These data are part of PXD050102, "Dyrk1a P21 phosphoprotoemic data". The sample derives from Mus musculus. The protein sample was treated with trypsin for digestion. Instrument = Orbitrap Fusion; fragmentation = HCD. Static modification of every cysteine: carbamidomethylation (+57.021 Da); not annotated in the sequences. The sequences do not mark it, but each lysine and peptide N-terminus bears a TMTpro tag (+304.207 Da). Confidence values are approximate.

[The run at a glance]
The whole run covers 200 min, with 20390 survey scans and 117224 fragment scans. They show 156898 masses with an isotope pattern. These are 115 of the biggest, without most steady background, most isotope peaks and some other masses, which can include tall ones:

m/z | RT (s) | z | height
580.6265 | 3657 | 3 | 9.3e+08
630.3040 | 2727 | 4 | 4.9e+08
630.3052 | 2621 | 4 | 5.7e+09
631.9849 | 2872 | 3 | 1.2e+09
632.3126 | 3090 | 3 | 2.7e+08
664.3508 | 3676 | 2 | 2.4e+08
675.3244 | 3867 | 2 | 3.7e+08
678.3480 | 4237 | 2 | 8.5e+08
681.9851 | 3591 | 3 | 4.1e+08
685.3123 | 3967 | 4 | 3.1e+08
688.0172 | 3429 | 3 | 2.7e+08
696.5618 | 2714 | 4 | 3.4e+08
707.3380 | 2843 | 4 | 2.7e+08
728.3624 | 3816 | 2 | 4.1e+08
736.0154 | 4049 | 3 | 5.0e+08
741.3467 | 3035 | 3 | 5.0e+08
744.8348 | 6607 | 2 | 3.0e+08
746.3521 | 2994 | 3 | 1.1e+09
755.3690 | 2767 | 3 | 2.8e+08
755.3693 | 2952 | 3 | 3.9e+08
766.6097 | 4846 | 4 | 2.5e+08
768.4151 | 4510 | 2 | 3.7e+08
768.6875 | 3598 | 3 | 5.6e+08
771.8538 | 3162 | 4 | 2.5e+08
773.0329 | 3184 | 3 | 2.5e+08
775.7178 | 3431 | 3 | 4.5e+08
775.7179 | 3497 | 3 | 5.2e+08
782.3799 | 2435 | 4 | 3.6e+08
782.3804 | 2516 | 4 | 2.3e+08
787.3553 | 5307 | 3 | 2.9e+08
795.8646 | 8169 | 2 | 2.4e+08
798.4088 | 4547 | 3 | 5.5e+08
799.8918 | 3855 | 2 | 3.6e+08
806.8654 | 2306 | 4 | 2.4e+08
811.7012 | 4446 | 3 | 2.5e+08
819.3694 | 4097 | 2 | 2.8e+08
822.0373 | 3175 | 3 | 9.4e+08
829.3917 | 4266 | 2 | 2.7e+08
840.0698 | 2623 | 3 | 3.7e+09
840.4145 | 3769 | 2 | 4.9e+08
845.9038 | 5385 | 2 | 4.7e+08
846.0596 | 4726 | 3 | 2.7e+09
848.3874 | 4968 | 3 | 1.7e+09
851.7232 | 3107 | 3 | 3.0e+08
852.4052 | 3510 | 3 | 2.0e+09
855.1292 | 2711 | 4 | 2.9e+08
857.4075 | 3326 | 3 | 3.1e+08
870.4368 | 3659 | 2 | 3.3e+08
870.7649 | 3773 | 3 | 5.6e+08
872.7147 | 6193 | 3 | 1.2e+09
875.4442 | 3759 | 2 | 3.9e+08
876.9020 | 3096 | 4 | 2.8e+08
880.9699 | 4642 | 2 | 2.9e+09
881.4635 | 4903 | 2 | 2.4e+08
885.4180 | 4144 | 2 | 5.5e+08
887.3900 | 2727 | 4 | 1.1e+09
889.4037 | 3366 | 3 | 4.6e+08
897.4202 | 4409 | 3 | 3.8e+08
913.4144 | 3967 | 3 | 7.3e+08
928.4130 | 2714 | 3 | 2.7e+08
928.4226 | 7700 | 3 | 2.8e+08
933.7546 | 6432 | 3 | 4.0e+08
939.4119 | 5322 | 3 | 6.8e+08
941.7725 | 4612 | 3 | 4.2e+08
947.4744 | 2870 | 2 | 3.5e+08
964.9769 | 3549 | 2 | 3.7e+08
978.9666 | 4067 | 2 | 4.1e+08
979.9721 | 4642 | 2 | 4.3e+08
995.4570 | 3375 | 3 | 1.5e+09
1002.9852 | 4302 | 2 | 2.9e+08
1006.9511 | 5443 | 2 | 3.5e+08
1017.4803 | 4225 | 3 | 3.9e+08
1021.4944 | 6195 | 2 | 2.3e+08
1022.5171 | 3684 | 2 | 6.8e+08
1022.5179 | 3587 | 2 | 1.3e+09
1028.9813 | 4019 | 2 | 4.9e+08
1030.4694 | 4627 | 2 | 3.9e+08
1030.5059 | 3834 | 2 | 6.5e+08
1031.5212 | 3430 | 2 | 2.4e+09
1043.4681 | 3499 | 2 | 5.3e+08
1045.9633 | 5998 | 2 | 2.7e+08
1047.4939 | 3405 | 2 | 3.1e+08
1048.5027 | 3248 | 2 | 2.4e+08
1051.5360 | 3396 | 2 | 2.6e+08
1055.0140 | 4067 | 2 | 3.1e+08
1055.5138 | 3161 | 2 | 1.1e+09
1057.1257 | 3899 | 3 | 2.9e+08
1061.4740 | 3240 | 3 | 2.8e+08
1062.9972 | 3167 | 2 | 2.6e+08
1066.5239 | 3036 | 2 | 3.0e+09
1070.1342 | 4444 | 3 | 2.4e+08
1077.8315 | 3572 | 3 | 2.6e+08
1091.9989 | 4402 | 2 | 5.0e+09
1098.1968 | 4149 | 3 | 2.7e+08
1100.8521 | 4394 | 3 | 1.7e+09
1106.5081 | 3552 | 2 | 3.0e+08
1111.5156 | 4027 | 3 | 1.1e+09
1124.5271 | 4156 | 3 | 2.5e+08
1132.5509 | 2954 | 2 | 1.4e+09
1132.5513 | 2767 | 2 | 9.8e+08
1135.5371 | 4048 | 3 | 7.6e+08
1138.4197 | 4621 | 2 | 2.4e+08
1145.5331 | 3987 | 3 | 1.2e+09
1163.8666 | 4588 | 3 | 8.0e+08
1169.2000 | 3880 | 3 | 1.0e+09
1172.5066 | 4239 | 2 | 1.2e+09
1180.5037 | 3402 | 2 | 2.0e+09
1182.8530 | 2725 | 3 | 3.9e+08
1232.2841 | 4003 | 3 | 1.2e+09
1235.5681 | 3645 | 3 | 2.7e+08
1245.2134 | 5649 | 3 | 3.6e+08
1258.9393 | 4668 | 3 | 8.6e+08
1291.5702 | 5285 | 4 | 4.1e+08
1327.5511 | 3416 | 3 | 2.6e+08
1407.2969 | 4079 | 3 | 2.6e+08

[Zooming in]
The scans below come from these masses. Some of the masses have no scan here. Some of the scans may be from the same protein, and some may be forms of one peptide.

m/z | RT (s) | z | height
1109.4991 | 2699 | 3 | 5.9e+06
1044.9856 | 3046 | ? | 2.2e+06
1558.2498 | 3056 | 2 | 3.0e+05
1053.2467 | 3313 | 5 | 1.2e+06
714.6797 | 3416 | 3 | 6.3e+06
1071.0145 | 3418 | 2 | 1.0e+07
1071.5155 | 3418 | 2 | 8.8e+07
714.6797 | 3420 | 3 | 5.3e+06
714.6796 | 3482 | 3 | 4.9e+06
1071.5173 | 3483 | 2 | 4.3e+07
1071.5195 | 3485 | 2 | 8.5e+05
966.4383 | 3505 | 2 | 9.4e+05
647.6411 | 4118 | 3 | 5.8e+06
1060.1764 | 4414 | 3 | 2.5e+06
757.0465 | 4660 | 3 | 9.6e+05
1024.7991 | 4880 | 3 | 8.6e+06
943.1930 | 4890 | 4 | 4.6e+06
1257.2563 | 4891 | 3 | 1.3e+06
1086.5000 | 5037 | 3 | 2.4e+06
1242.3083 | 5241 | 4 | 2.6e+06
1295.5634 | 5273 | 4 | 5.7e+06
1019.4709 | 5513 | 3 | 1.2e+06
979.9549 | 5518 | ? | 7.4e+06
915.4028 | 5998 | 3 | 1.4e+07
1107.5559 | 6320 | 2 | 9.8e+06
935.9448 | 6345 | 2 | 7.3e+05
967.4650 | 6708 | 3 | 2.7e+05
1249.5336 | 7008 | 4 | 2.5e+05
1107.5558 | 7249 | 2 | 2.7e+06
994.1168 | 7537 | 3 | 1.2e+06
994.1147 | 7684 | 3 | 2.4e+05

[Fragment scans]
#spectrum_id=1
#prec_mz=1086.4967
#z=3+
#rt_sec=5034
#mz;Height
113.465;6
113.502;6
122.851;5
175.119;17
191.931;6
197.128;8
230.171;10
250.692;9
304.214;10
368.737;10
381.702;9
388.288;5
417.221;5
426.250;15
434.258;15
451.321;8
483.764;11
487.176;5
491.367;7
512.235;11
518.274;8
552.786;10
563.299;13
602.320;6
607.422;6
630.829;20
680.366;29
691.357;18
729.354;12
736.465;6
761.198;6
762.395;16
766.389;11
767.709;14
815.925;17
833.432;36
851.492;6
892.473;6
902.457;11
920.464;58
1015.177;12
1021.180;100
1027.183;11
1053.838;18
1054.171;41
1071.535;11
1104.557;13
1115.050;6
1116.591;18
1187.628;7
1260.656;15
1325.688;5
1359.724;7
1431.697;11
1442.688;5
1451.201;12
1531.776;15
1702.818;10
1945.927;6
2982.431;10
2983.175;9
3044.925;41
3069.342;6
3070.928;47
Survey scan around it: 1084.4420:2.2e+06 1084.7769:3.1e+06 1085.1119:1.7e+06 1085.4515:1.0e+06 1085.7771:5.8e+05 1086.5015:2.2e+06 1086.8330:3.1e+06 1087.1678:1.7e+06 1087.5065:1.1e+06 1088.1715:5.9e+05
Candidates, best first:
* EEQAASPVAEDVGDVGVS[Phospho]S[Phospho]DDEKR (prob. 99%)
Source protein: Phosphatidate phosphatase LPIN2 (Lpin2, Q99PI5)
Marked peaks: 175.119 y(1) | 607.422 y(2) | 304.214 y(2)^2 | 736.465 y(3) | 368.737 y(3)^2 | 851.492 y(4) | 426.250 y(4)^2 | 483.764 y(5)^2 | 434.258 b(1) | 563.299 b(2) | 691.357 b(3) | 762.395 b(4) | 833.432 b(5) | 920.464 b(6) | 1116.591 b(8) | 1187.628 b(9) | 1431.697 b(11) | 1702.818 b(14) | 518.274 y(6)-98^2 | 729.354 y(10)-98^2 | 902.457 b(6)-18 | 892.473 a(6) | 1053.838 p-98^3 | 512.235 int(PVAED) | 1054.171 p-98^3+i

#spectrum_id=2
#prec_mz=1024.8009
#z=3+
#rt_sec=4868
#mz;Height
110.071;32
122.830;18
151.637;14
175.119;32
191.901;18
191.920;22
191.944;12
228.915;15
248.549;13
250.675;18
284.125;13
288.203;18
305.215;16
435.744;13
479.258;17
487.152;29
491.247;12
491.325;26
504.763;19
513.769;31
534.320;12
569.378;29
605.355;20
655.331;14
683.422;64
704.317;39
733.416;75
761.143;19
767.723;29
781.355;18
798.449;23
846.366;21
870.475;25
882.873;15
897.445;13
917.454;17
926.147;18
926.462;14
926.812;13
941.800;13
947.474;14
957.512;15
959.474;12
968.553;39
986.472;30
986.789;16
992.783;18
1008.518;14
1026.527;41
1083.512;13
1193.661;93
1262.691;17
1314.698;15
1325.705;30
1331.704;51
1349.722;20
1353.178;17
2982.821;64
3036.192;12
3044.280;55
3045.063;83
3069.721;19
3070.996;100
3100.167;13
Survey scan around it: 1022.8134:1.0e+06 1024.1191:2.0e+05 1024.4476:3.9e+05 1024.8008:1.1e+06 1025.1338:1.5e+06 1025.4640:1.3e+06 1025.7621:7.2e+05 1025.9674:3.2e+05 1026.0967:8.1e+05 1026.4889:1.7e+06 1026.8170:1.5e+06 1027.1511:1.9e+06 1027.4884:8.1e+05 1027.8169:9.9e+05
Candidates, best first:
* TQAQHSS[Phospho]PGEM[Oxidation]ASS[Phospho]PQGLDNPALLR (prob. 95%)
Source protein: Protein DDI1 homolog 2 (Ddi2, A2ADY9)
Marked peaks: 175.119 y(1) | 288.203 y(2) | 569.378 y(5) | 683.422 y(6) | 798.449 y(7) | 968.553 y(9) | 1193.661 y(11) | 534.320 b(2) | 605.355 b(3) | 733.416 b(4) | 870.475 b(5) | 435.744 b(5)^2 | 957.512 b(6) | 479.258 b(6)^2 | 704.317 b(10)^2 | 1262.691 y(12)-98 | 1349.722 y(13)-98 | 1026.527 b(7)-98 | 513.769 b(7)-98^2 | 655.331 b(10)-98^2 | 284.125 int(PGE) | 110.071 imm H | 305.215 tag ion

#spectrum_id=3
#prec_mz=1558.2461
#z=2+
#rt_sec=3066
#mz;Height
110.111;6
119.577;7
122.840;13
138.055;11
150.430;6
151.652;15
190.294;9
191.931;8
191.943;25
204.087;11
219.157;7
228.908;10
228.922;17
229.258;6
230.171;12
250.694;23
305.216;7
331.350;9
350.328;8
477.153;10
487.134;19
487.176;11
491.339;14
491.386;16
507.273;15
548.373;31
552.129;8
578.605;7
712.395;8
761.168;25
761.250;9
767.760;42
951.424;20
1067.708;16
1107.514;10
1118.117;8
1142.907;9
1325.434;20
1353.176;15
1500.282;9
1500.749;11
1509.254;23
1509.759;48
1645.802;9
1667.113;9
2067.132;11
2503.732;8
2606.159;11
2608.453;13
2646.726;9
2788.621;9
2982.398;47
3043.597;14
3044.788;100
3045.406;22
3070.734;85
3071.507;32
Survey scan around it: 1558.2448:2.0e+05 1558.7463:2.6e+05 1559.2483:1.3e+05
Candidates, best first:
* SDAEEDGVTGS[Phospho]QDEEDSKPK (prob. 55%)
* SDAEEDGVT[Phospho]GSQDEEDSKPK (prob. 35%)
The doubt is over which residue is modified.
Source protein: Calnexin (Canx, P35564)
Marked peaks for the leading candidate: 548.373 y(2) | 1067.708 y(4) | 507.273 b(2) | 951.424 b(6) | 1107.514 b(8) | 1509.254 p-98^2 | 305.216 tag ion | 1509.759 p-98^2+i

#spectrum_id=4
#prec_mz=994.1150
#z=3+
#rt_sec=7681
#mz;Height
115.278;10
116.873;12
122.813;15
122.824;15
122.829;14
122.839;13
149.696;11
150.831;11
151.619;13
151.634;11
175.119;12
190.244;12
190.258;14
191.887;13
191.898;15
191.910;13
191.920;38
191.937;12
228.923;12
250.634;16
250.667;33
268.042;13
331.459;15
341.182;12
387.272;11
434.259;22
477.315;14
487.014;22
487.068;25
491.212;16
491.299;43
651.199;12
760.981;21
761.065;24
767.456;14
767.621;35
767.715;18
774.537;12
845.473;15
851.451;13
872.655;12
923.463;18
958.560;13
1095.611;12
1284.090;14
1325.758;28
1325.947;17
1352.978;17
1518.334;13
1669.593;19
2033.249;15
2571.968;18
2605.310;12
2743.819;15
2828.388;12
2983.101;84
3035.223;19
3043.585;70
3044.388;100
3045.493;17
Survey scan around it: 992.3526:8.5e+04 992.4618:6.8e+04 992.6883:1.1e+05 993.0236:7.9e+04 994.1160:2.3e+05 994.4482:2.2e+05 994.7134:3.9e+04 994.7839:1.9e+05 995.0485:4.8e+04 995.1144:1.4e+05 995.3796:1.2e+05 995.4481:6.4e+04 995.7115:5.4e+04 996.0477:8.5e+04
Candidates, best first:
* EPS[Phospho]SSS[Phospho]LCSIDEEHLTDIEIVR (prob. 15%)
* EPS[Phospho]SS[Phospho]SLCSIDEEHLTDIEIVR (prob. 15%)
* EPSS[Phospho]S[Phospho]SLCSIDEEHLTDIEIVR (prob. 10%)
* EPSSS[Phospho]S[Phospho]LCSIDEEHLTDIEIVR (prob. 10%)
The doubt is over which residue is modified.
Source protein: Garnl1 protein (Ralgapa1, B7ZNA3), if the peptide is right
Marked peaks for the leading candidate: 175.119 y(1) | 387.272 y(3) | 845.473 y(7) | 958.560 y(8) | 1095.611 y(9) | 434.259 b(1)

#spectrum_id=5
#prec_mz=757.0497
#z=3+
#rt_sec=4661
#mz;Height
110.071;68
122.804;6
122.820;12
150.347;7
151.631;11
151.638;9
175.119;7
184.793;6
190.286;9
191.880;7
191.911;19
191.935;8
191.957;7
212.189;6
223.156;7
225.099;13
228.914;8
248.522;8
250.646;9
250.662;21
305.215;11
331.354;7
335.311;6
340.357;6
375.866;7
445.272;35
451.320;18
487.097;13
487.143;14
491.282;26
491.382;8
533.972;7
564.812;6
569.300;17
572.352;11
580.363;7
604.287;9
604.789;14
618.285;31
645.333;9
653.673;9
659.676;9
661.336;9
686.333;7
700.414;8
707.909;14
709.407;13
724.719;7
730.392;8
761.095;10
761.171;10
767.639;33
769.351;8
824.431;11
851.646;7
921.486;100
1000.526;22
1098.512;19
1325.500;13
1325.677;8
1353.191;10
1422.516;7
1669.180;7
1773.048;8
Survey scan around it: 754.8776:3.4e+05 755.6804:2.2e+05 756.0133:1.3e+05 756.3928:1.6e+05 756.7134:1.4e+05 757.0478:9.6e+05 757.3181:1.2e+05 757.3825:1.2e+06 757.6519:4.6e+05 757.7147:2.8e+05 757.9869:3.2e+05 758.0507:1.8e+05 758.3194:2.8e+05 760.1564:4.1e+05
Candidates, best first:
* AS[Phospho]PETLDHLPDEEK (prob. 98%)
Source protein: Ubiquitin carboxyl-terminal hydrolase 2 (Usp2, O88623)
Marked peaks: 451.320 y(1) | 580.363 y(2) | 709.407 y(3) | 824.431 y(4) | 921.486 y(5) | 769.351 b(4) | 1098.512 b(7) | 618.285 b(8)^2 | 445.272 b(2)-98 | 1000.526 b(7)-98 | 569.300 b(8)-98^2 | 110.071 imm H | 305.215 tag ion

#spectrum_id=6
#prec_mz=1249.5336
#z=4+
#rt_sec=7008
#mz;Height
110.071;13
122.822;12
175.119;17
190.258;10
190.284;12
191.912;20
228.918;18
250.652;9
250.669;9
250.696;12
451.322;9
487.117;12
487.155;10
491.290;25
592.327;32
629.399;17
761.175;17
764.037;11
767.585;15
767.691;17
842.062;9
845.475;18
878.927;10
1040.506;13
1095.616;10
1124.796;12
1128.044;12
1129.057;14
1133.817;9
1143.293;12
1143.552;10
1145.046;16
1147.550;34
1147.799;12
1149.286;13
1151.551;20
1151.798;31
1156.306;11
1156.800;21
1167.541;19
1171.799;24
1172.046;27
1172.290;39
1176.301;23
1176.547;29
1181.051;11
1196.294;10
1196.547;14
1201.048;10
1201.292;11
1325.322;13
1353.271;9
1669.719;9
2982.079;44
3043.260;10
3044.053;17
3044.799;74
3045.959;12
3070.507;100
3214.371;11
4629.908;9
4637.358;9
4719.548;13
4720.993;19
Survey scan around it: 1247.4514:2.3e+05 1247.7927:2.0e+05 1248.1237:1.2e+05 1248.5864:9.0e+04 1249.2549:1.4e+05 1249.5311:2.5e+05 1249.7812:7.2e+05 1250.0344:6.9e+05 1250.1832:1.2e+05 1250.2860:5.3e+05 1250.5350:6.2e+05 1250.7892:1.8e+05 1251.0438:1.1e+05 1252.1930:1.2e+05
Candidates, best first: unknown

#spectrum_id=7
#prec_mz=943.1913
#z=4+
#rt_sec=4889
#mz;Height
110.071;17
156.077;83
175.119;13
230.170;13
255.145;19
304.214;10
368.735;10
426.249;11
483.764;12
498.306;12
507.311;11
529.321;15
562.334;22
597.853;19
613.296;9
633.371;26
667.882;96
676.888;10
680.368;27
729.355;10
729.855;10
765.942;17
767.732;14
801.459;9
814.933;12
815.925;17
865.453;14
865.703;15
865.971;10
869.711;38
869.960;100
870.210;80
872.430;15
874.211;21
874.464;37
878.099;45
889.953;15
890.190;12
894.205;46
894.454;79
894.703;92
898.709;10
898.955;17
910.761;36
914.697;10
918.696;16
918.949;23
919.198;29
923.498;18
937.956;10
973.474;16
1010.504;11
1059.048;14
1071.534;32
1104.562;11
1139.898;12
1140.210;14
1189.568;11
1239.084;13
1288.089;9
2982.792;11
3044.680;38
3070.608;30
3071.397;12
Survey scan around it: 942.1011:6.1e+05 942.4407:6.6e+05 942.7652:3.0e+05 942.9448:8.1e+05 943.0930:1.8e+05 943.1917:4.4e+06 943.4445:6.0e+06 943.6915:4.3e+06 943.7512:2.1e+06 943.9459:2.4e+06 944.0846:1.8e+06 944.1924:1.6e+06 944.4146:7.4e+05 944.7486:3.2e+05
Against scan 1, the neutral mass is about 512.27 Da heavier. The peaks in common include that scan's y(1), y(2)^2, y(3)^2, y(4)^2 and y(5)^2.
Candidates, best first:
* KEEQAAS[Phospho]PVAEDVGDVGVS[Phospho]S[Phospho]DDEKR (prob. 98%)
Source protein: Phosphatidate phosphatase LPIN2 (Lpin2, Q99PI5)
Marked peaks: 175.119 y(1) | 304.214 y(2)^2 | 368.735 y(3)^2 | 426.249 y(4)^2 | 483.764 y(5)^2 | 498.306 b(3)^2 | 562.334 b(4)^2 | 597.853 b(5)^2 | 633.371 b(6)^2 | 814.933 b(9)^2 | 729.355 y(10)-98^2 | 667.882 b(7)-98^2 | 765.942 b(9)-98^2 | 801.459 b(10)-98^2 | 923.498 b(12)-98^2 | 1059.048 b(15)-98^2 | 918.696 p-98^4 | 729.855 y(10)-98^2+i | 918.949 p-98^4+i | 919.198 p-98^4+2i

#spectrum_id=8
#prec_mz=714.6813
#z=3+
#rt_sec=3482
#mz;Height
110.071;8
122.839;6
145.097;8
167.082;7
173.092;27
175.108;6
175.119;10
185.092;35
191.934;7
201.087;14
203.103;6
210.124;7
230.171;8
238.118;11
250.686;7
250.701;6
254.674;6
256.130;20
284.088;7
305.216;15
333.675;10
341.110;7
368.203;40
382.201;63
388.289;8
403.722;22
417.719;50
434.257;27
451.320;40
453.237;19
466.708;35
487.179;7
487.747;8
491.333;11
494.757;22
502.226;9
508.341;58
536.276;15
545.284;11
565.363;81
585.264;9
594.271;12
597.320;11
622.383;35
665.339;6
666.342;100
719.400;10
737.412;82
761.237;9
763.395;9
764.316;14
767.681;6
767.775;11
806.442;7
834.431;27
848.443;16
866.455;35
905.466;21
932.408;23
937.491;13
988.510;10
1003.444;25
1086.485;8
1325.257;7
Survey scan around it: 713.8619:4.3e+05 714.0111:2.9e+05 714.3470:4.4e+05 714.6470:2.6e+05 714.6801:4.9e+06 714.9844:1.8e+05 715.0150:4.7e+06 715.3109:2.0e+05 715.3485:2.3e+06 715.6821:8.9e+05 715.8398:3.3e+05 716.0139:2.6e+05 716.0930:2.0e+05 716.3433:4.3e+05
Candidates, best first:
* EYS[Phospho]PAATTAEN[Deamidated]GGGK (prob. 90%)
Source protein: Sodium/potassium-transporting ATPase subunit alpha-2 (Atp1a2, Q6PIE5)
Marked peaks: 451.320 y(1) | 508.341 y(2) | 254.674 y(2)^2 | 565.363 y(3) | 622.383 y(4) | 737.412 y(5) | 866.455 y(6) | 937.491 y(7) | 434.257 b(1) | 597.320 b(2) | 764.316 b(3) | 932.408 b(5) | 1003.444 b(6) | 848.443 y(6)-18 | 666.342 b(3)-98 | 763.395 b(4)-98 | 834.431 b(5)-98 | 905.466 b(6)-98 | 1086.485 b(7)-18 | 145.097 int(AT-28) | 173.092 int(AT) | 175.108 int(TT-28) | 185.092 int(TT-18) | 201.087 int(AE) | 203.103 int(TT) | 305.216 tag ion

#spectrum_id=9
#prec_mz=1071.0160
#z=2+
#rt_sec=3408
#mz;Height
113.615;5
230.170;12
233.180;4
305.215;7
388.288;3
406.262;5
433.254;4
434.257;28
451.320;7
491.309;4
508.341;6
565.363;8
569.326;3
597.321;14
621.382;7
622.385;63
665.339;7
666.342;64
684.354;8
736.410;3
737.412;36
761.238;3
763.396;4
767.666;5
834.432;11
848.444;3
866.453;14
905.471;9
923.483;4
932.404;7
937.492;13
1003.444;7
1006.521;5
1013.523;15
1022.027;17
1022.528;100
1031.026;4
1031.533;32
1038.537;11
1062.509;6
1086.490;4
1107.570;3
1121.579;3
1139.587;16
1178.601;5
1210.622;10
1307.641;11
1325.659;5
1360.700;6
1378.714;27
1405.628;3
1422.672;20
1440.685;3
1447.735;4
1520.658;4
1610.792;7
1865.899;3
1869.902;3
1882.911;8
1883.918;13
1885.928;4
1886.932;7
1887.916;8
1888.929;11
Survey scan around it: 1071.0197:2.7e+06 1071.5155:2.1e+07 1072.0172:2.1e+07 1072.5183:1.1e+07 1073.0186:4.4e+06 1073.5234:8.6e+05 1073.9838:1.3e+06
Compared with scan 8, this peptide measures about 1.00 Da lighter. The peaks in common include that scan's b(1), b(2), b(5), b(6), y(1), y(2), y(3) and y(4).
Candidates, best first:
* EYS[Phospho]PAATTAENGGGK (prob. 90%)
Source protein: Sodium/potassium-transporting ATPase subunit alpha-2 (Atp1a2, Q6PIE5)
Marked peaks: 451.320 y(1) | 508.341 y(2) | 565.363 y(3) | 622.385 y(4) | 434.257 b(1) | 597.321 b(2) | 932.404 b(5) | 1003.444 b(6) | 1405.628 b(10) | 848.444 y(6)-17 | 1121.579 y(9)-17 | 1360.700 y(12)-17 | 666.342 b(3)-98 | 763.396 b(4)-98 | 834.432 b(5)-98 | 905.471 b(6)-98 | 1006.521 b(7)-98 | 1086.490 b(7)-18 | 1107.570 b(8)-98 | 1178.601 b(9)-98 | 1307.641 b(10)-98 | 406.262 a(1) | 569.326 a(2) | 1022.027 p-98^2 | 1062.509 p-17^2 | 305.215 tag ion

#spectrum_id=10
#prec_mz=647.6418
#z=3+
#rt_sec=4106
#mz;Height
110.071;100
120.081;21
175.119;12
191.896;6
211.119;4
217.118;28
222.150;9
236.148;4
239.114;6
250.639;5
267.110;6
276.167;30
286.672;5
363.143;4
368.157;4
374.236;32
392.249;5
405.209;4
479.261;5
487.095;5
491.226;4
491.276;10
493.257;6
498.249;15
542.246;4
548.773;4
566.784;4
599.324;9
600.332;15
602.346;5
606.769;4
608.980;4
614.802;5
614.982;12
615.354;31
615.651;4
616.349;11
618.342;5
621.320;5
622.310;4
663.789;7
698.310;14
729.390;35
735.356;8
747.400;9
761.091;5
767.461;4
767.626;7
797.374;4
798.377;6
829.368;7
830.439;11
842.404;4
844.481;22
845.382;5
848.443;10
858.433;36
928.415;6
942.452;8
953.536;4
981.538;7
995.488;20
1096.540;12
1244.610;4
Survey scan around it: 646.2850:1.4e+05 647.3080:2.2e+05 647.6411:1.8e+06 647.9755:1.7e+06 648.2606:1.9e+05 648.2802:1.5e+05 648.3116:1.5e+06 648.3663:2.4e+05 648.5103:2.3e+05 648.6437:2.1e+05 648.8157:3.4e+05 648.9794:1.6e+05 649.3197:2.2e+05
Candidates, best first:
* S[Phospho]PEFTHENPLETR (prob. 99%)
Source protein: Sodium/potassium-transporting ATPase subunit alpha-2 (Atp1a2, Q6PIE5)
Marked peaks: 175.119 y(1) | 276.167 y(2) | 405.209 y(3) | 729.390 y(6) | 858.433 y(7) | 995.488 y(8) | 498.249 y(8)^2 | 1096.540 y(9) | 548.773 y(9)^2 | 622.310 y(10)^2 | 735.356 y(12)^2 | 698.310 b(3) | 845.382 b(4) | 542.246 b(6)^2 | 606.769 b(7)^2 | 663.789 b(8)^2 | 600.332 b(3)-98 | 747.400 b(4)-98 | 848.443 b(5)-98 | 928.415 b(5)-18 | 493.257 b(6)-98^2 | 614.802 b(8)-98^2 | 614.982 p-98^3 | 211.119 int(TH-28) | 239.114 int(TH) | 267.110 int(HE) | 368.157 int(THE) | 110.071 imm H | 120.081 imm F

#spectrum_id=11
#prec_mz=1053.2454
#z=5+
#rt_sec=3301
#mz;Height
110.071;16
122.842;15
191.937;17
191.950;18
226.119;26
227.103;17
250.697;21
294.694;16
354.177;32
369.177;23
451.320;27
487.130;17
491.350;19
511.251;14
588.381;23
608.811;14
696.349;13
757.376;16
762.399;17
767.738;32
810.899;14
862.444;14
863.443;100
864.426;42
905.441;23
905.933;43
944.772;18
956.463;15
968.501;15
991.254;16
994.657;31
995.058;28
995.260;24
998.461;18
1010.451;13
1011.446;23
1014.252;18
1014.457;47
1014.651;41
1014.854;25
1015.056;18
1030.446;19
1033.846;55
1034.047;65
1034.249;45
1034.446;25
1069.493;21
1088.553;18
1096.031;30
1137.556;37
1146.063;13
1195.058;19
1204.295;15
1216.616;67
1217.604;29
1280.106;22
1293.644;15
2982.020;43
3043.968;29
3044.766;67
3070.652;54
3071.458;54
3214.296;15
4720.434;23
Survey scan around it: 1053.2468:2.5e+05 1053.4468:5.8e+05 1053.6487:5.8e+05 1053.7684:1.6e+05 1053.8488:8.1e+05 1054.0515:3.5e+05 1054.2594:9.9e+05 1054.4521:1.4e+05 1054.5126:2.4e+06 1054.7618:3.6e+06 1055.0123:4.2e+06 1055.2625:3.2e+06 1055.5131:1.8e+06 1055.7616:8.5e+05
Candidates, best first:
* QSGLYDGQTHQTVTNCAQDRES[Phospho]S[Phospho]PDGSYTEEQS[Phospho]QESEHK (prob. 15%)
* QSGLYDGQTHQTVT[Phospho]NCAQDRES[Phospho]S[Phospho]PDGSYTEEQSQESEHK (prob. 5%)
* QSGLYDGQTHQTVTNCAQDRES[Phospho]SPDGSYTEEQS[Phospho]QES[Phospho]EHK (prob. 5%)
* QSGLYDGQTHQTVT[Phospho]NCAQDRESS[Phospho]PDGSYTEEQS[Phospho]QESEHK (prob. 5%)
The doubt is over which residue is modified.
Source protein: Isoform 3 of Formin-binding protein 1 (Fnbp1, Q80TY0-3), if the peptide is right
Marked peaks for the leading candidate: 451.320 y(1) | 588.381 y(2) | 294.694 y(2)^2 | 968.501 b(6) | 696.349 b(10)^2 | 810.899 b(12)^2 | 110.071 imm H

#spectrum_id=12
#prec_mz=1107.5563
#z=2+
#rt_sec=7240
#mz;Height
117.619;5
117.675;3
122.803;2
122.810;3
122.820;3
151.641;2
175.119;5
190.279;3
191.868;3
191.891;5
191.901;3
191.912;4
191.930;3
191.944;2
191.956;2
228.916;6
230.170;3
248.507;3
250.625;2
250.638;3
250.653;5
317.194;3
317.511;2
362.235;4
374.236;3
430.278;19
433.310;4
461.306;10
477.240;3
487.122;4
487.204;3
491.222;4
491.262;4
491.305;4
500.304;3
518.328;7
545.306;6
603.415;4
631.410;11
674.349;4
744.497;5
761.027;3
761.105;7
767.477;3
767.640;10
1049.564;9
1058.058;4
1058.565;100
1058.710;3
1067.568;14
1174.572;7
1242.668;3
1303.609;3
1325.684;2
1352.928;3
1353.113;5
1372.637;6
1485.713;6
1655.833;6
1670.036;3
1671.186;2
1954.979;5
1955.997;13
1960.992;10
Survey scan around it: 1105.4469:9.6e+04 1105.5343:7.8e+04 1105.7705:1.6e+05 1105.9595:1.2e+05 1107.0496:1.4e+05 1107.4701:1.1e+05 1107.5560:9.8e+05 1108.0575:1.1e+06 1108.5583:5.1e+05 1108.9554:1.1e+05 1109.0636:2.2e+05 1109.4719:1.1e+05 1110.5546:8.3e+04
Candidates, best first:
* GVGIIS[Phospho]EGNETVEDIAAR (prob. 99%)
Source protein: Sodium/potassium-transporting ATPase subunit alpha-2 (Atp1a2, Q6PIE5) (or a close relative)
Marked peaks: 175.119 y(1) | 317.194 y(3) | 430.278 y(4) | 545.306 y(5) | 674.349 y(6) | 1174.572 y(11) | 1303.609 y(12) | 362.235 b(1) | 461.306 b(2) | 518.328 b(3) | 631.410 b(4) | 744.497 b(5) | 1372.637 y(13)-98 | 1485.713 y(14)-98 | 1655.833 y(16)-98 | 1242.668 b(10)-98 | 433.310 a(2) | 603.415 a(4) | 1058.565 p-98^2

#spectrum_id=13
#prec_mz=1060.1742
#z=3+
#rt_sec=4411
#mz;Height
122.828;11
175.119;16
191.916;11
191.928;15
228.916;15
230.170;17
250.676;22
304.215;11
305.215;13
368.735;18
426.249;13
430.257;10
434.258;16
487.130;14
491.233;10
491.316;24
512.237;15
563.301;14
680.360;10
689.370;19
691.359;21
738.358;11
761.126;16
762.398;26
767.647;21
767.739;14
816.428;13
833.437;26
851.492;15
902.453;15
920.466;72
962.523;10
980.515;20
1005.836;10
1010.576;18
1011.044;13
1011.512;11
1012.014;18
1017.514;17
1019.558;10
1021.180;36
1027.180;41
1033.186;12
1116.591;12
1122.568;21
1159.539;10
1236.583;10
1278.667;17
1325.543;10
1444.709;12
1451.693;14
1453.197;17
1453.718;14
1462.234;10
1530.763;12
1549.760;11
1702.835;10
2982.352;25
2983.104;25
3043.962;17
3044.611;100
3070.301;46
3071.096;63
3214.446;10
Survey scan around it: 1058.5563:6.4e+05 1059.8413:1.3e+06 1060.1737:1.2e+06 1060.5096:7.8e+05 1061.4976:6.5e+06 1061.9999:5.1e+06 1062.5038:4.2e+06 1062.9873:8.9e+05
Candidates, best first:
* EEQAASPVAEDVGDVGVSS[Phospho]DDEKR at M+1 (prob. 50%)
* EEQAASPVAEDVGDVGVS[Phospho]SDDEKR at M+1 (prob. 45%)
The doubt is over which residue is modified.
Source protein: Phosphatidate phosphatase LPIN2 (Lpin2, Q99PI5)
Marked peaks for the leading candidate: 175.119 y(1) | 304.215 y(2)^2 | 368.735 y(3)^2 | 851.492 y(4) | 426.249 y(4)^2 | 738.358 y(10)^2 | 434.258 b(1) | 563.301 b(2) | 691.359 b(3) | 762.398 b(4) | 833.437 b(5) | 920.466 b(6) | 1017.514 b(7) | 1116.591 b(8) | 1530.763 b(12) | 1122.568 y(7)-98 | 1278.667 y(9)-98 | 689.370 y(10)-98^2 | 902.453 b(6)-18 | 1027.180 p-98^3 | 512.237 int(PVAED) | 305.215 tag ion

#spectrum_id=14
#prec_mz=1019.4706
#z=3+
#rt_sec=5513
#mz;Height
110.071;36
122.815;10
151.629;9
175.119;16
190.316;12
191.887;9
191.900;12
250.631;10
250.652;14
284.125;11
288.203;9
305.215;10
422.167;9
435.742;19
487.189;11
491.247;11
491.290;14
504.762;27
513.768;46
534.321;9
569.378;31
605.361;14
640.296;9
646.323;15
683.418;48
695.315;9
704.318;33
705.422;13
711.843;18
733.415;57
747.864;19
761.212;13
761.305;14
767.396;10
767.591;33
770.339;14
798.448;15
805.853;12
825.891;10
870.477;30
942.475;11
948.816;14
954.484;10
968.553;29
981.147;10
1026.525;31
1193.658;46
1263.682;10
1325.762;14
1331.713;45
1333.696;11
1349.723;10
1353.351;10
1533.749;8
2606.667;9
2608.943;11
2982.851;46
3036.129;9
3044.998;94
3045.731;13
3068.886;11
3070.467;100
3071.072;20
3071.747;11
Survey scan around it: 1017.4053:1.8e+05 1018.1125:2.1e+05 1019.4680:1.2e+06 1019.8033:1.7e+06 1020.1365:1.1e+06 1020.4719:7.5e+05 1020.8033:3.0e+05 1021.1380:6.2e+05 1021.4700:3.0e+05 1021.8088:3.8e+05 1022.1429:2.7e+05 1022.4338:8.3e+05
Compared with scan 2, this peptide measures about 15.99 Da lighter. Shared peaks include scan 2's b(10)^2, y(1), y(2), y(5), y(6), y(7), y(9) and y(11).
Candidates, best first:
* TQAQHSS[Phospho]PGEMASS[Phospho]PQGLDNPALLR (prob. 55%)
* TQAQHS[Phospho]SPGEMASS[Phospho]PQGLDNPALLR (prob. 25%)
* TQAQHSS[Phospho]PGEMAS[Phospho]SPQGLDNPALLR (prob. 15%)
* TQAQHS[Phospho]SPGEMAS[Phospho]SPQGLDNPALLR (prob. 5%)
The doubt is over which residue is modified.
Source protein: Protein DDI1 homolog 2 (Ddi2, A2ADY9)
Marked peaks for the leading candidate: 175.119 y(1) | 288.203 y(2) | 569.378 y(5) | 683.418 y(6) | 798.448 y(7) | 968.553 y(9) | 1193.658 y(11) | 534.321 b(2) | 605.361 b(3) | 733.415 b(4) | 870.477 b(5) | 435.742 b(5)^2 | 704.318 b(10)^2 | 1349.723 y(13)-98 | 1026.525 b(7)-98 | 513.768 b(7)-98^2 | 695.315 b(10)-18^2 | 705.422 a(4) | 284.125 int(PGE) | 110.071 imm H | 305.215 tag ion

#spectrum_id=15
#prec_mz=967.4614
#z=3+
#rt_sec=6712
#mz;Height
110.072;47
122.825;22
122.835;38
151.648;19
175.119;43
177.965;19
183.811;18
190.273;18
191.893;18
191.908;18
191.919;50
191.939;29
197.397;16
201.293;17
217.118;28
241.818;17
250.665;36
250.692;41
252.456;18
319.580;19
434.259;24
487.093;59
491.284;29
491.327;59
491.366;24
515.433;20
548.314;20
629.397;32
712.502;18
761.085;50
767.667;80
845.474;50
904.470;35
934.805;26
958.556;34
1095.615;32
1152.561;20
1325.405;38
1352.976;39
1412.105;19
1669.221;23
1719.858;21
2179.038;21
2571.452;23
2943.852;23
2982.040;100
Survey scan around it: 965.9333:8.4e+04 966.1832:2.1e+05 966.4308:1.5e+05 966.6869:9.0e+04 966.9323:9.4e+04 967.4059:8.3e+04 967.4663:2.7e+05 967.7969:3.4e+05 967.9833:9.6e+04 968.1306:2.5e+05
Candidates, best first:
* EPS[Phospho]SSSLCSIDEEHLTDIEIVR (prob. 30%)
* EPSSS[Phospho]SLCSIDEEHLTDIEIVR (prob. 25%)
* EPSS[Phospho]SSLCSIDEEHLTDIEIVR (prob. 20%)
* EPSSSS[Phospho]LCSIDEEHLTDIEIVR (prob. 10%)
The doubt is over which residue is modified.
Source protein: Garnl1 protein (Ralgapa1, B7ZNA3)
Marked peaks for the leading candidate: 175.119 y(1) | 629.397 y(5) | 845.474 y(7) | 958.556 y(8) | 1095.615 y(9) | 548.314 y(9)^2 | 434.259 b(1) | 934.805 p-98^3 | 110.072 imm H

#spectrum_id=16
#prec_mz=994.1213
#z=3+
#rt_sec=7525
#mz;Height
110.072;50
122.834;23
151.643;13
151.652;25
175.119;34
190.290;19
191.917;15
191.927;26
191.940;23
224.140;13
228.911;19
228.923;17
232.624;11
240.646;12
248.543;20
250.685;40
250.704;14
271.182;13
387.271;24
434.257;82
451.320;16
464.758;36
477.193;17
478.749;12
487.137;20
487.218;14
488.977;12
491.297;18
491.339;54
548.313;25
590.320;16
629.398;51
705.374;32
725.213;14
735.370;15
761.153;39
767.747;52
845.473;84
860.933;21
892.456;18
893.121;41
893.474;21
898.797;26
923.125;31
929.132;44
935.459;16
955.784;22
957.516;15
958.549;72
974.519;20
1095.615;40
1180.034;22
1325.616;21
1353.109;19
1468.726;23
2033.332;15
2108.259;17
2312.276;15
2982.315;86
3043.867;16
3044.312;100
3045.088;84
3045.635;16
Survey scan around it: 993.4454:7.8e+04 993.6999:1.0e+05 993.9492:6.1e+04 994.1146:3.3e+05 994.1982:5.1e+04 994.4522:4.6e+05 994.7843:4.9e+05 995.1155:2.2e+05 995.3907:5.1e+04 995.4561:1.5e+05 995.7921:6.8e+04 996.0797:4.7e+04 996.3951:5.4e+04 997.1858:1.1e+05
Candidates, best first:
* EPSSS[Phospho]SLCS[Phospho]IDEEHLTDIEIVR (prob. 50%)
* EPSSSS[Phospho]LCS[Phospho]IDEEHLTDIEIVR (prob. 20%)
* EPSSS[Phospho]S[Phospho]LCSIDEEHLTDIEIVR (prob. 10%)
The doubt is over which residue is modified.
Source protein: Garnl1 protein (Ralgapa1, B7ZNA3)
Marked peaks for the leading candidate: 175.119 y(1) | 387.271 y(3) | 629.398 y(5) | 845.473 y(7) | 958.549 y(8) | 1095.615 y(9) | 548.313 y(9)^2 | 1468.726 y(12) | 434.257 b(1) | 705.374 b(4) | 974.519 b(7)-98 | 110.072 imm H

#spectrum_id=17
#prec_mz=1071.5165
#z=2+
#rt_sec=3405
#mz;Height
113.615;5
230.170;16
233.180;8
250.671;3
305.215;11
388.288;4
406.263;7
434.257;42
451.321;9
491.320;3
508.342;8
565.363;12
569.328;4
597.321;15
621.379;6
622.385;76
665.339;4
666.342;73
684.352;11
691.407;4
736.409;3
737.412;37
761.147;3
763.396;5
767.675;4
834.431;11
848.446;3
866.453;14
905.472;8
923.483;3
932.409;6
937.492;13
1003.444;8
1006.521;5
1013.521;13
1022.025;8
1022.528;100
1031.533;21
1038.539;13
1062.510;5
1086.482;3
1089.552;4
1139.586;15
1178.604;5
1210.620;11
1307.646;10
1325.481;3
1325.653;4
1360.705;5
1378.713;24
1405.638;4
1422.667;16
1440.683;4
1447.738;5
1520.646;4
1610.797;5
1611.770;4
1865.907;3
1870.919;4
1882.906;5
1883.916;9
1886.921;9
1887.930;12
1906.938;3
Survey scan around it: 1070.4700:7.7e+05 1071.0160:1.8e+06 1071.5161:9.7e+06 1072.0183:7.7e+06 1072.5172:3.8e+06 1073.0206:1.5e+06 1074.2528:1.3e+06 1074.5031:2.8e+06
Same neutral mass as scan 8, at another charge. A modification may sit on another residue here, which would move the fragments between the two sites. The peaks in common include that scan's b(2), y(1), y(2), y(3), y(4), y(5), y(6) and y(7).
Candidates, best first:
* EYSPAAT[Phospho]TAEN[Deamidated]GGGK (prob. 90%)
Source protein: Sodium/potassium-transporting ATPase subunit alpha-2 (Atp1a2, Q6PIE5)
Marked peaks: 451.321 y(1) | 508.342 y(2) | 565.363 y(3) | 622.385 y(4) | 737.412 y(5) | 866.453 y(6) | 937.492 y(7) | 1038.539 y(8) | 434.257 b(1) | 597.321 b(2) | 684.352 b(3) | 923.483 b(6) | 1520.646 b(11) | 491.320 y(2)-17 | 848.446 y(6)-18 | 1360.705 y(12)-98 | 1447.738 y(13)-98 | 1610.797 y(14)-98 | 666.342 b(3)-18 | 763.396 b(4)-18 | 834.431 b(5)-18 | 905.472 b(6)-18 | 1006.521 b(7)-98 | 1086.482 b(7)-18 | 1178.604 b(9)-98 | 1307.646 b(10)-98 | 1422.667 b(11)-98 | 406.263 a(1) | 569.328 a(2) | 1022.528 p-98^2 | 1062.510 p-18^2 | 305.215 tag ion

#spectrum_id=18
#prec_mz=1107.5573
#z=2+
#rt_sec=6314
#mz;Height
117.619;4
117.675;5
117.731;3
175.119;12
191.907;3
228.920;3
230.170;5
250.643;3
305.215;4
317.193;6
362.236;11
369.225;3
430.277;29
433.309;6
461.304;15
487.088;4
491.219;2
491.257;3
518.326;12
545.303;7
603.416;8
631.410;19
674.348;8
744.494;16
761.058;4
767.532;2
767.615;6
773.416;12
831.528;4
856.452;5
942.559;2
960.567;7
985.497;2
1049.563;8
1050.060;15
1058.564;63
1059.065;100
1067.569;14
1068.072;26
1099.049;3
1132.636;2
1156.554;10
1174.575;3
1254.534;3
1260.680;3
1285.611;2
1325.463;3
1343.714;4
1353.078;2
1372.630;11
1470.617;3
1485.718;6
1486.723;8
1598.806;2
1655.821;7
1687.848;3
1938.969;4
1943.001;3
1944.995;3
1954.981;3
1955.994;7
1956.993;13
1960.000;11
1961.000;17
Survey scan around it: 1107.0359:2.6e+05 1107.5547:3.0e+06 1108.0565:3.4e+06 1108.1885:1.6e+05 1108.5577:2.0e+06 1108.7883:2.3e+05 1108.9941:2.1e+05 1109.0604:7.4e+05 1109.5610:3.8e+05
Same precursor as scan 12, but 15 min earlier. A modification may sit on another residue here, which would move the fragments between the two sites. Recurring here: that scan's b(3), b(4), b(5), y(1), y(3), y(4), y(5) and y(6).
Candidates, best first:
* GVGIISEGNET[Phospho]VEDIAAR (prob. 99%)
Source protein: Sodium/potassium-transporting ATPase subunit alpha-2 (Atp1a2, Q6PIE5) (or a close relative)
Marked peaks: 175.119 y(1) | 317.193 y(3) | 430.277 y(4) | 545.303 y(5) | 674.348 y(6) | 773.416 y(7) | 1254.534 y(11) | 1470.617 y(13) | 362.236 b(1) | 461.304 b(2) | 518.326 b(3) | 631.410 b(4) | 744.494 b(5) | 831.528 b(6) | 960.567 b(7) | 1260.680 b(10) | 856.452 y(8)-98 | 985.497 y(9)-98 | 1156.554 y(11)-98 | 1285.611 y(12)-98 | 1372.630 y(13)-98 | 1485.718 y(14)-98 | 1598.806 y(15)-98 | 1655.821 y(16)-98 | 942.559 b(7)-18 | 1343.714 b(11)-98 | 433.309 a(2) | 603.416 a(4) | 1058.564 p-98^2 | 1099.049 p-17^2 | 305.215 tag ion | 1059.065 p-98^2+i | 1486.723 y(14)-98+i

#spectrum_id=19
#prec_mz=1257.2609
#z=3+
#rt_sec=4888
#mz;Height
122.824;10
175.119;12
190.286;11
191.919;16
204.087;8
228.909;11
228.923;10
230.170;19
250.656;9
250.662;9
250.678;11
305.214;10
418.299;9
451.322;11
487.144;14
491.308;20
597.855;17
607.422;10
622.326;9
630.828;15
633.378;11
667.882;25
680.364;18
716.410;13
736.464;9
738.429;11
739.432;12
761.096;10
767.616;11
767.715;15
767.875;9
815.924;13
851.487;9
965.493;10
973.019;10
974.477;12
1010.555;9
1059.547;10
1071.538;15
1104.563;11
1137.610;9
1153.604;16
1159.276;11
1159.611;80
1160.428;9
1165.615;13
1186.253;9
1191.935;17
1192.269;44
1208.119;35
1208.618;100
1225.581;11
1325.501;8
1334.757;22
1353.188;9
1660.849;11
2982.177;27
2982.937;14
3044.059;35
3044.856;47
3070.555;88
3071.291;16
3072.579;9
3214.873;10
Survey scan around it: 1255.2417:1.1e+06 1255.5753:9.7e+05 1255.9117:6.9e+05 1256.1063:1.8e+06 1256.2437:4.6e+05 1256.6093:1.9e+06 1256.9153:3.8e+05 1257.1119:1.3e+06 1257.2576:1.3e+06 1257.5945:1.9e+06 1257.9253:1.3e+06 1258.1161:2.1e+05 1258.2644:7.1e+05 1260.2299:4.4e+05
Same neutral mass as scan 7, in a different charge state and at about the same time. Shared peaks include that scan's b(5)^2, b(6)^2 and y(1).
Candidates, best first:
* KEEQAAS[Phospho]PVAEDVGDVGVS[Phospho]S[Phospho]DDEKR (prob. 90%)
Source protein: Phosphatidate phosphatase LPIN2 (Lpin2, Q99PI5)
Marked peaks: 175.119 y(1) | 607.422 y(2) | 736.464 y(3) | 851.487 y(4) | 597.855 b(5)^2 | 633.378 b(6)^2 | 1334.757 b(7)-98 | 667.882 b(7)-98^2 | 716.410 b(8)-98^2 | 973.019 b(13)-98^2 | 305.214 tag ion

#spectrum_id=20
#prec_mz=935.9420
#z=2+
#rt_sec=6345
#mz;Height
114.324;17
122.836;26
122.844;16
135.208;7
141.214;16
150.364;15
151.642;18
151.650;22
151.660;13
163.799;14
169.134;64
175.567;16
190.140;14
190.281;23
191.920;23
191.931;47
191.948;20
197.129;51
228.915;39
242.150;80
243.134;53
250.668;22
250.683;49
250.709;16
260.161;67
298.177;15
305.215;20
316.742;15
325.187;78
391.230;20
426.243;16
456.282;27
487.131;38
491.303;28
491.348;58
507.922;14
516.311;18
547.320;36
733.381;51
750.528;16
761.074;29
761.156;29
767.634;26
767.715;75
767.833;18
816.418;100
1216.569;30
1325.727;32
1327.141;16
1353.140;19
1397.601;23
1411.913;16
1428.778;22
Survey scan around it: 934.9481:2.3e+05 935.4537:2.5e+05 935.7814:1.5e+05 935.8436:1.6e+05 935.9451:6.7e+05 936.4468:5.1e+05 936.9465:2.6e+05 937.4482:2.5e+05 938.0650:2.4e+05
Candidates, best first:
* NQGET[Phospho]PTSDTPVQL (prob. 75%)
* NQGETPTSDT[Phospho]PVQL (prob. 5%)
* NQGETPTS[Phospho]DTPVQL (prob. 5%)
The doubt is over which residue is modified.
Source protein: Cell division cycle protein 23 homolog (Cdc23, G3X8W7)
Marked peaks for the leading candidate: 260.161 y(2) | 456.282 y(4) | 547.320 b(2) | 733.381 b(4) | 242.150 y(2)-18 | 243.134 y(2)-17 | 816.418 b(5)-98 | 1216.569 b(9)-98 | 1397.601 b(10)-18 | 298.177 int(TPV) | 325.187 int(PVQ) | 305.215 tag ion

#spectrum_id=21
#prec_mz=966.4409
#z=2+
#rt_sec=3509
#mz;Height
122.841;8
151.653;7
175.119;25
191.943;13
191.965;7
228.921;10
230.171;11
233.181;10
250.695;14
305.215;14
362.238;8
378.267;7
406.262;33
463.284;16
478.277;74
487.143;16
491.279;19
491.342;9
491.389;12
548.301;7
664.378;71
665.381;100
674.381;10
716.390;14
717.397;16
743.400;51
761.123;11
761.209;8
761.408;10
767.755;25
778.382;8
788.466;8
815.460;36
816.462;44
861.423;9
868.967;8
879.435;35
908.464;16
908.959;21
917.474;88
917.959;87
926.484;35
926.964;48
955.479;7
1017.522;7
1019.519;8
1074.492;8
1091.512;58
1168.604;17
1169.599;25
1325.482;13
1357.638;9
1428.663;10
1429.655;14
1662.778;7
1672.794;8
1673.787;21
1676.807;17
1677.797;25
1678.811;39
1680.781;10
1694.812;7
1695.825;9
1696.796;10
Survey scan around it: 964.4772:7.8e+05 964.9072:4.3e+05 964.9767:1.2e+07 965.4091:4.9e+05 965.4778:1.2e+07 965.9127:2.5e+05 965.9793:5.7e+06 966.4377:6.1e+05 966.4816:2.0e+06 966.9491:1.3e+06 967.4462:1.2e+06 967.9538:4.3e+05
Candidates, best first:
* TGPNS[Phospho]PDTANDGFVR (prob. 99%)
Source protein: Heterogeneous nuclear ribonucleoprotein H (Hnrnph1, O35737) (or a close relative)
Marked peaks: 175.119 y(1) | 478.277 y(4) | 778.382 y(7) | 879.435 y(8) | 1091.512 y(10) | 406.262 b(1) | 463.284 b(2) | 674.381 b(4) | 861.423 y(8)-18 | 1074.492 y(10)-17 | 1428.663 y(14)-98 | 743.400 b(5)-98 | 955.479 b(7)-98 | 378.267 a(1) | 305.215 tag ion | 1429.655 y(14)-98+i

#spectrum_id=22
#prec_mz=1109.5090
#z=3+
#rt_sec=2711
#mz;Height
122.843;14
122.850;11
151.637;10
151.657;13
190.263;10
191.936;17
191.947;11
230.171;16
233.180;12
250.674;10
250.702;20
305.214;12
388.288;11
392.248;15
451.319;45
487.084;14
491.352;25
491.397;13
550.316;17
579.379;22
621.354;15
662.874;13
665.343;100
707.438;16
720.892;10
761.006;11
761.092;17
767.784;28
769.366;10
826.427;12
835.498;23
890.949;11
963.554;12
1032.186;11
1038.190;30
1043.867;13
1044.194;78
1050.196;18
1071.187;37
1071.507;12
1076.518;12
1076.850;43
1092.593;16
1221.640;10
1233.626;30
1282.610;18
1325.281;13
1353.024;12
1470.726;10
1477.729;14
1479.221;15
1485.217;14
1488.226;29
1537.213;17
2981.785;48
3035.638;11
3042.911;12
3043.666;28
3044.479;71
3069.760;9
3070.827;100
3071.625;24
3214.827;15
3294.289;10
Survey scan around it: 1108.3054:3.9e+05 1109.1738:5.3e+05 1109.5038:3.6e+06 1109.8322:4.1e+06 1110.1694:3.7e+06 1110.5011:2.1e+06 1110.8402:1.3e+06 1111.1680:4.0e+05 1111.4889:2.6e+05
Candidates, best first:
* SASN[Deamidated]GS[Phospho]KT[Phospho]DTEEEEEQQQQK (prob. 90%)
Source protein: Transcription factor 20 (Tcf20, Q9EPQ8)
Marked peaks: 451.319 y(1) | 579.379 y(2) | 707.438 y(3) | 835.498 y(4) | 963.554 y(5) | 1092.593 y(6) | 1221.640 y(7) | 392.248 b(1) | 550.316 b(3) | 665.343 b(4) | 1282.610 y(16)-98^2 | 1076.850 p-98^3 | 305.214 tag ion

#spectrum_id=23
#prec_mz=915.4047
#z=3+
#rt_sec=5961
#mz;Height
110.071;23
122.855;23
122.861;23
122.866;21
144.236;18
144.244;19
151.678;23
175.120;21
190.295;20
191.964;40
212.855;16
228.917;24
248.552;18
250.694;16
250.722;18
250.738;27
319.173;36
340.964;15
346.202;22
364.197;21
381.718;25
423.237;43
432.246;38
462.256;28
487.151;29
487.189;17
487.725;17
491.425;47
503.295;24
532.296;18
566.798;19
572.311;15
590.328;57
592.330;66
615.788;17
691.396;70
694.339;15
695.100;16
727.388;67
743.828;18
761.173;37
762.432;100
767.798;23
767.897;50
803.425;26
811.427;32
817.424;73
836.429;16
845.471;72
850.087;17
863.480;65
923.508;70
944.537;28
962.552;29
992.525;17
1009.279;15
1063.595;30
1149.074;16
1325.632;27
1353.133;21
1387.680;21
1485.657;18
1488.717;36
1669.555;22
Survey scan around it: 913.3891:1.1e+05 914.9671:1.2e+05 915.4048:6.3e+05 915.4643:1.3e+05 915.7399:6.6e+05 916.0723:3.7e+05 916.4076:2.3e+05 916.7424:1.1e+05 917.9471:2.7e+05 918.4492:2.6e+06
Candidates, best first: no reliable match

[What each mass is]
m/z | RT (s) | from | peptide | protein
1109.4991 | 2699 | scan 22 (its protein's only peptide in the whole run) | SASN[Deamidated]GS[Phospho]KT[Phospho]DTEEEEEQQQQK | Tcf20 (rests on one peptide)
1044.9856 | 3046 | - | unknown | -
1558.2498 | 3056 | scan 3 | SDAEEDGVTGS[Phospho]QDEEDSKPK (site uncertain) | Canx
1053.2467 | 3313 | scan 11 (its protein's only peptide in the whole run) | QSGLYDGQTHQTVTNCAQDRES[Phospho]S[Phospho]PDGSYTEEQS[Phospho]QESEHK (only a guess) | Fnbp1, if the peptide is right (rests on one peptide)
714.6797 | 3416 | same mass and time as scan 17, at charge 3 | EYSPAAT[Phospho]TAEN[Deamidated]GGGK | Atp1a2
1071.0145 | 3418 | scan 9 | EYS[Phospho]PAATTAENGGGK | Atp1a2
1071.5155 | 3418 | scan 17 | EYSPAAT[Phospho]TAEN[Deamidated]GGGK | Atp1a2
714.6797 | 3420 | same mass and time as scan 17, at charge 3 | EYSPAAT[Phospho]TAEN[Deamidated]GGGK | Atp1a2
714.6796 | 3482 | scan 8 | EYS[Phospho]PAATTAEN[Deamidated]GGGK | Atp1a2
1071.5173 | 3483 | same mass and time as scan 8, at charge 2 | EYS[Phospho]PAATTAEN[Deamidated]GGGK | Atp1a2
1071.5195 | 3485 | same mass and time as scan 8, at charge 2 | EYS[Phospho]PAATTAEN[Deamidated]GGGK | Atp1a2
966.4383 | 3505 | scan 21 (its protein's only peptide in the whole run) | TGPNS[Phospho]PDTANDGFVR | Hnrnph1 (or a close relative) (rests on one peptide)
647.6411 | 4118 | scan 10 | S[Phospho]PEFTHENPLETR | Atp1a2
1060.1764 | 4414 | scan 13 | EEQAASPVAEDVGDVGVSS[Phospho]DDEKR at M+1 (site uncertain) | Lpin2
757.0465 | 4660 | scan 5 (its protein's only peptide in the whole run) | AS[Phospho]PETLDHLPDEEK | Usp2 (rests on one peptide)
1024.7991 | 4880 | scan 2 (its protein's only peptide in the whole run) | TQAQHSS[Phospho]PGEM[Oxidation]ASS[Phospho]PQGLDNPALLR | Ddi2 (rests on one peptide)
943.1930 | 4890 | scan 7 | KEEQAAS[Phospho]PVAEDVGDVGVS[Phospho]S[Phospho]DDEKR | Lpin2
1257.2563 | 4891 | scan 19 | KEEQAAS[Phospho]PVAEDVGDVGVS[Phospho]S[Phospho]DDEKR | Lpin2
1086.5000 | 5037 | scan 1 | EEQAASPVAEDVGDVGVS[Phospho]S[Phospho]DDEKR | Lpin2
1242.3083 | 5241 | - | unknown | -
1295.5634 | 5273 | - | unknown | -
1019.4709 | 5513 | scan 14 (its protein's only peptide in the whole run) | TQAQHSS[Phospho]PGEMASS[Phospho]PQGLDNPALLR (site uncertain) | Ddi2 (rests on one peptide)
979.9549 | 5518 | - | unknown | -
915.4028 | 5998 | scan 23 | unknown | -
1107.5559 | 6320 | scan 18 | GVGIISEGNET[Phospho]VEDIAAR | Atp1a2 (or a close relative)
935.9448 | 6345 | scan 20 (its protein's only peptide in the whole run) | NQGET[Phospho]PTSDTPVQL (site uncertain) | Cdc23 (rests on one peptide)
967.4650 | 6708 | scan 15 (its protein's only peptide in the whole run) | EPS[Phospho]SSSLCSIDEEHLTDIEIVR (site uncertain) | Ralgapa1 (rests on one peptide)
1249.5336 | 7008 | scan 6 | unknown | -
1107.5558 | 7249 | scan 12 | GVGIIS[Phospho]EGNETVEDIAAR | Atp1a2 (or a close relative)
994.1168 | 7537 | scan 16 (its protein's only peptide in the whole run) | EPSSS[Phospho]SLCS[Phospho]IDEEHLTDIEIVR (site uncertain) | Ralgapa1 (rests on one peptide)
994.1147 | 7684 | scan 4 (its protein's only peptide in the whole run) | EPS[Phospho]SSS[Phospho]LCSIDEEHLTDIEIVR (only a guess) | Ralgapa1, if the peptide is right (rests on one peptide)

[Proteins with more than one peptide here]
- Scans 1, 7, 13 and 19: 2 peptides of Phosphatidate phosphatase LPIN2 (Lpin2, Q99PI5). These scans cover residues 168-192 of its 893 residues.
- Scans 8, 9, 10, 12, 17 and 18: 3 peptides of Sodium/potassium-transporting ATPase subunit alpha-2 (Atp1a2, Q6PIE5). These scans cover residues 8-22, 226-238 and 627-644 of its 1020 residues. 1 of the peptides could also come from a close relative.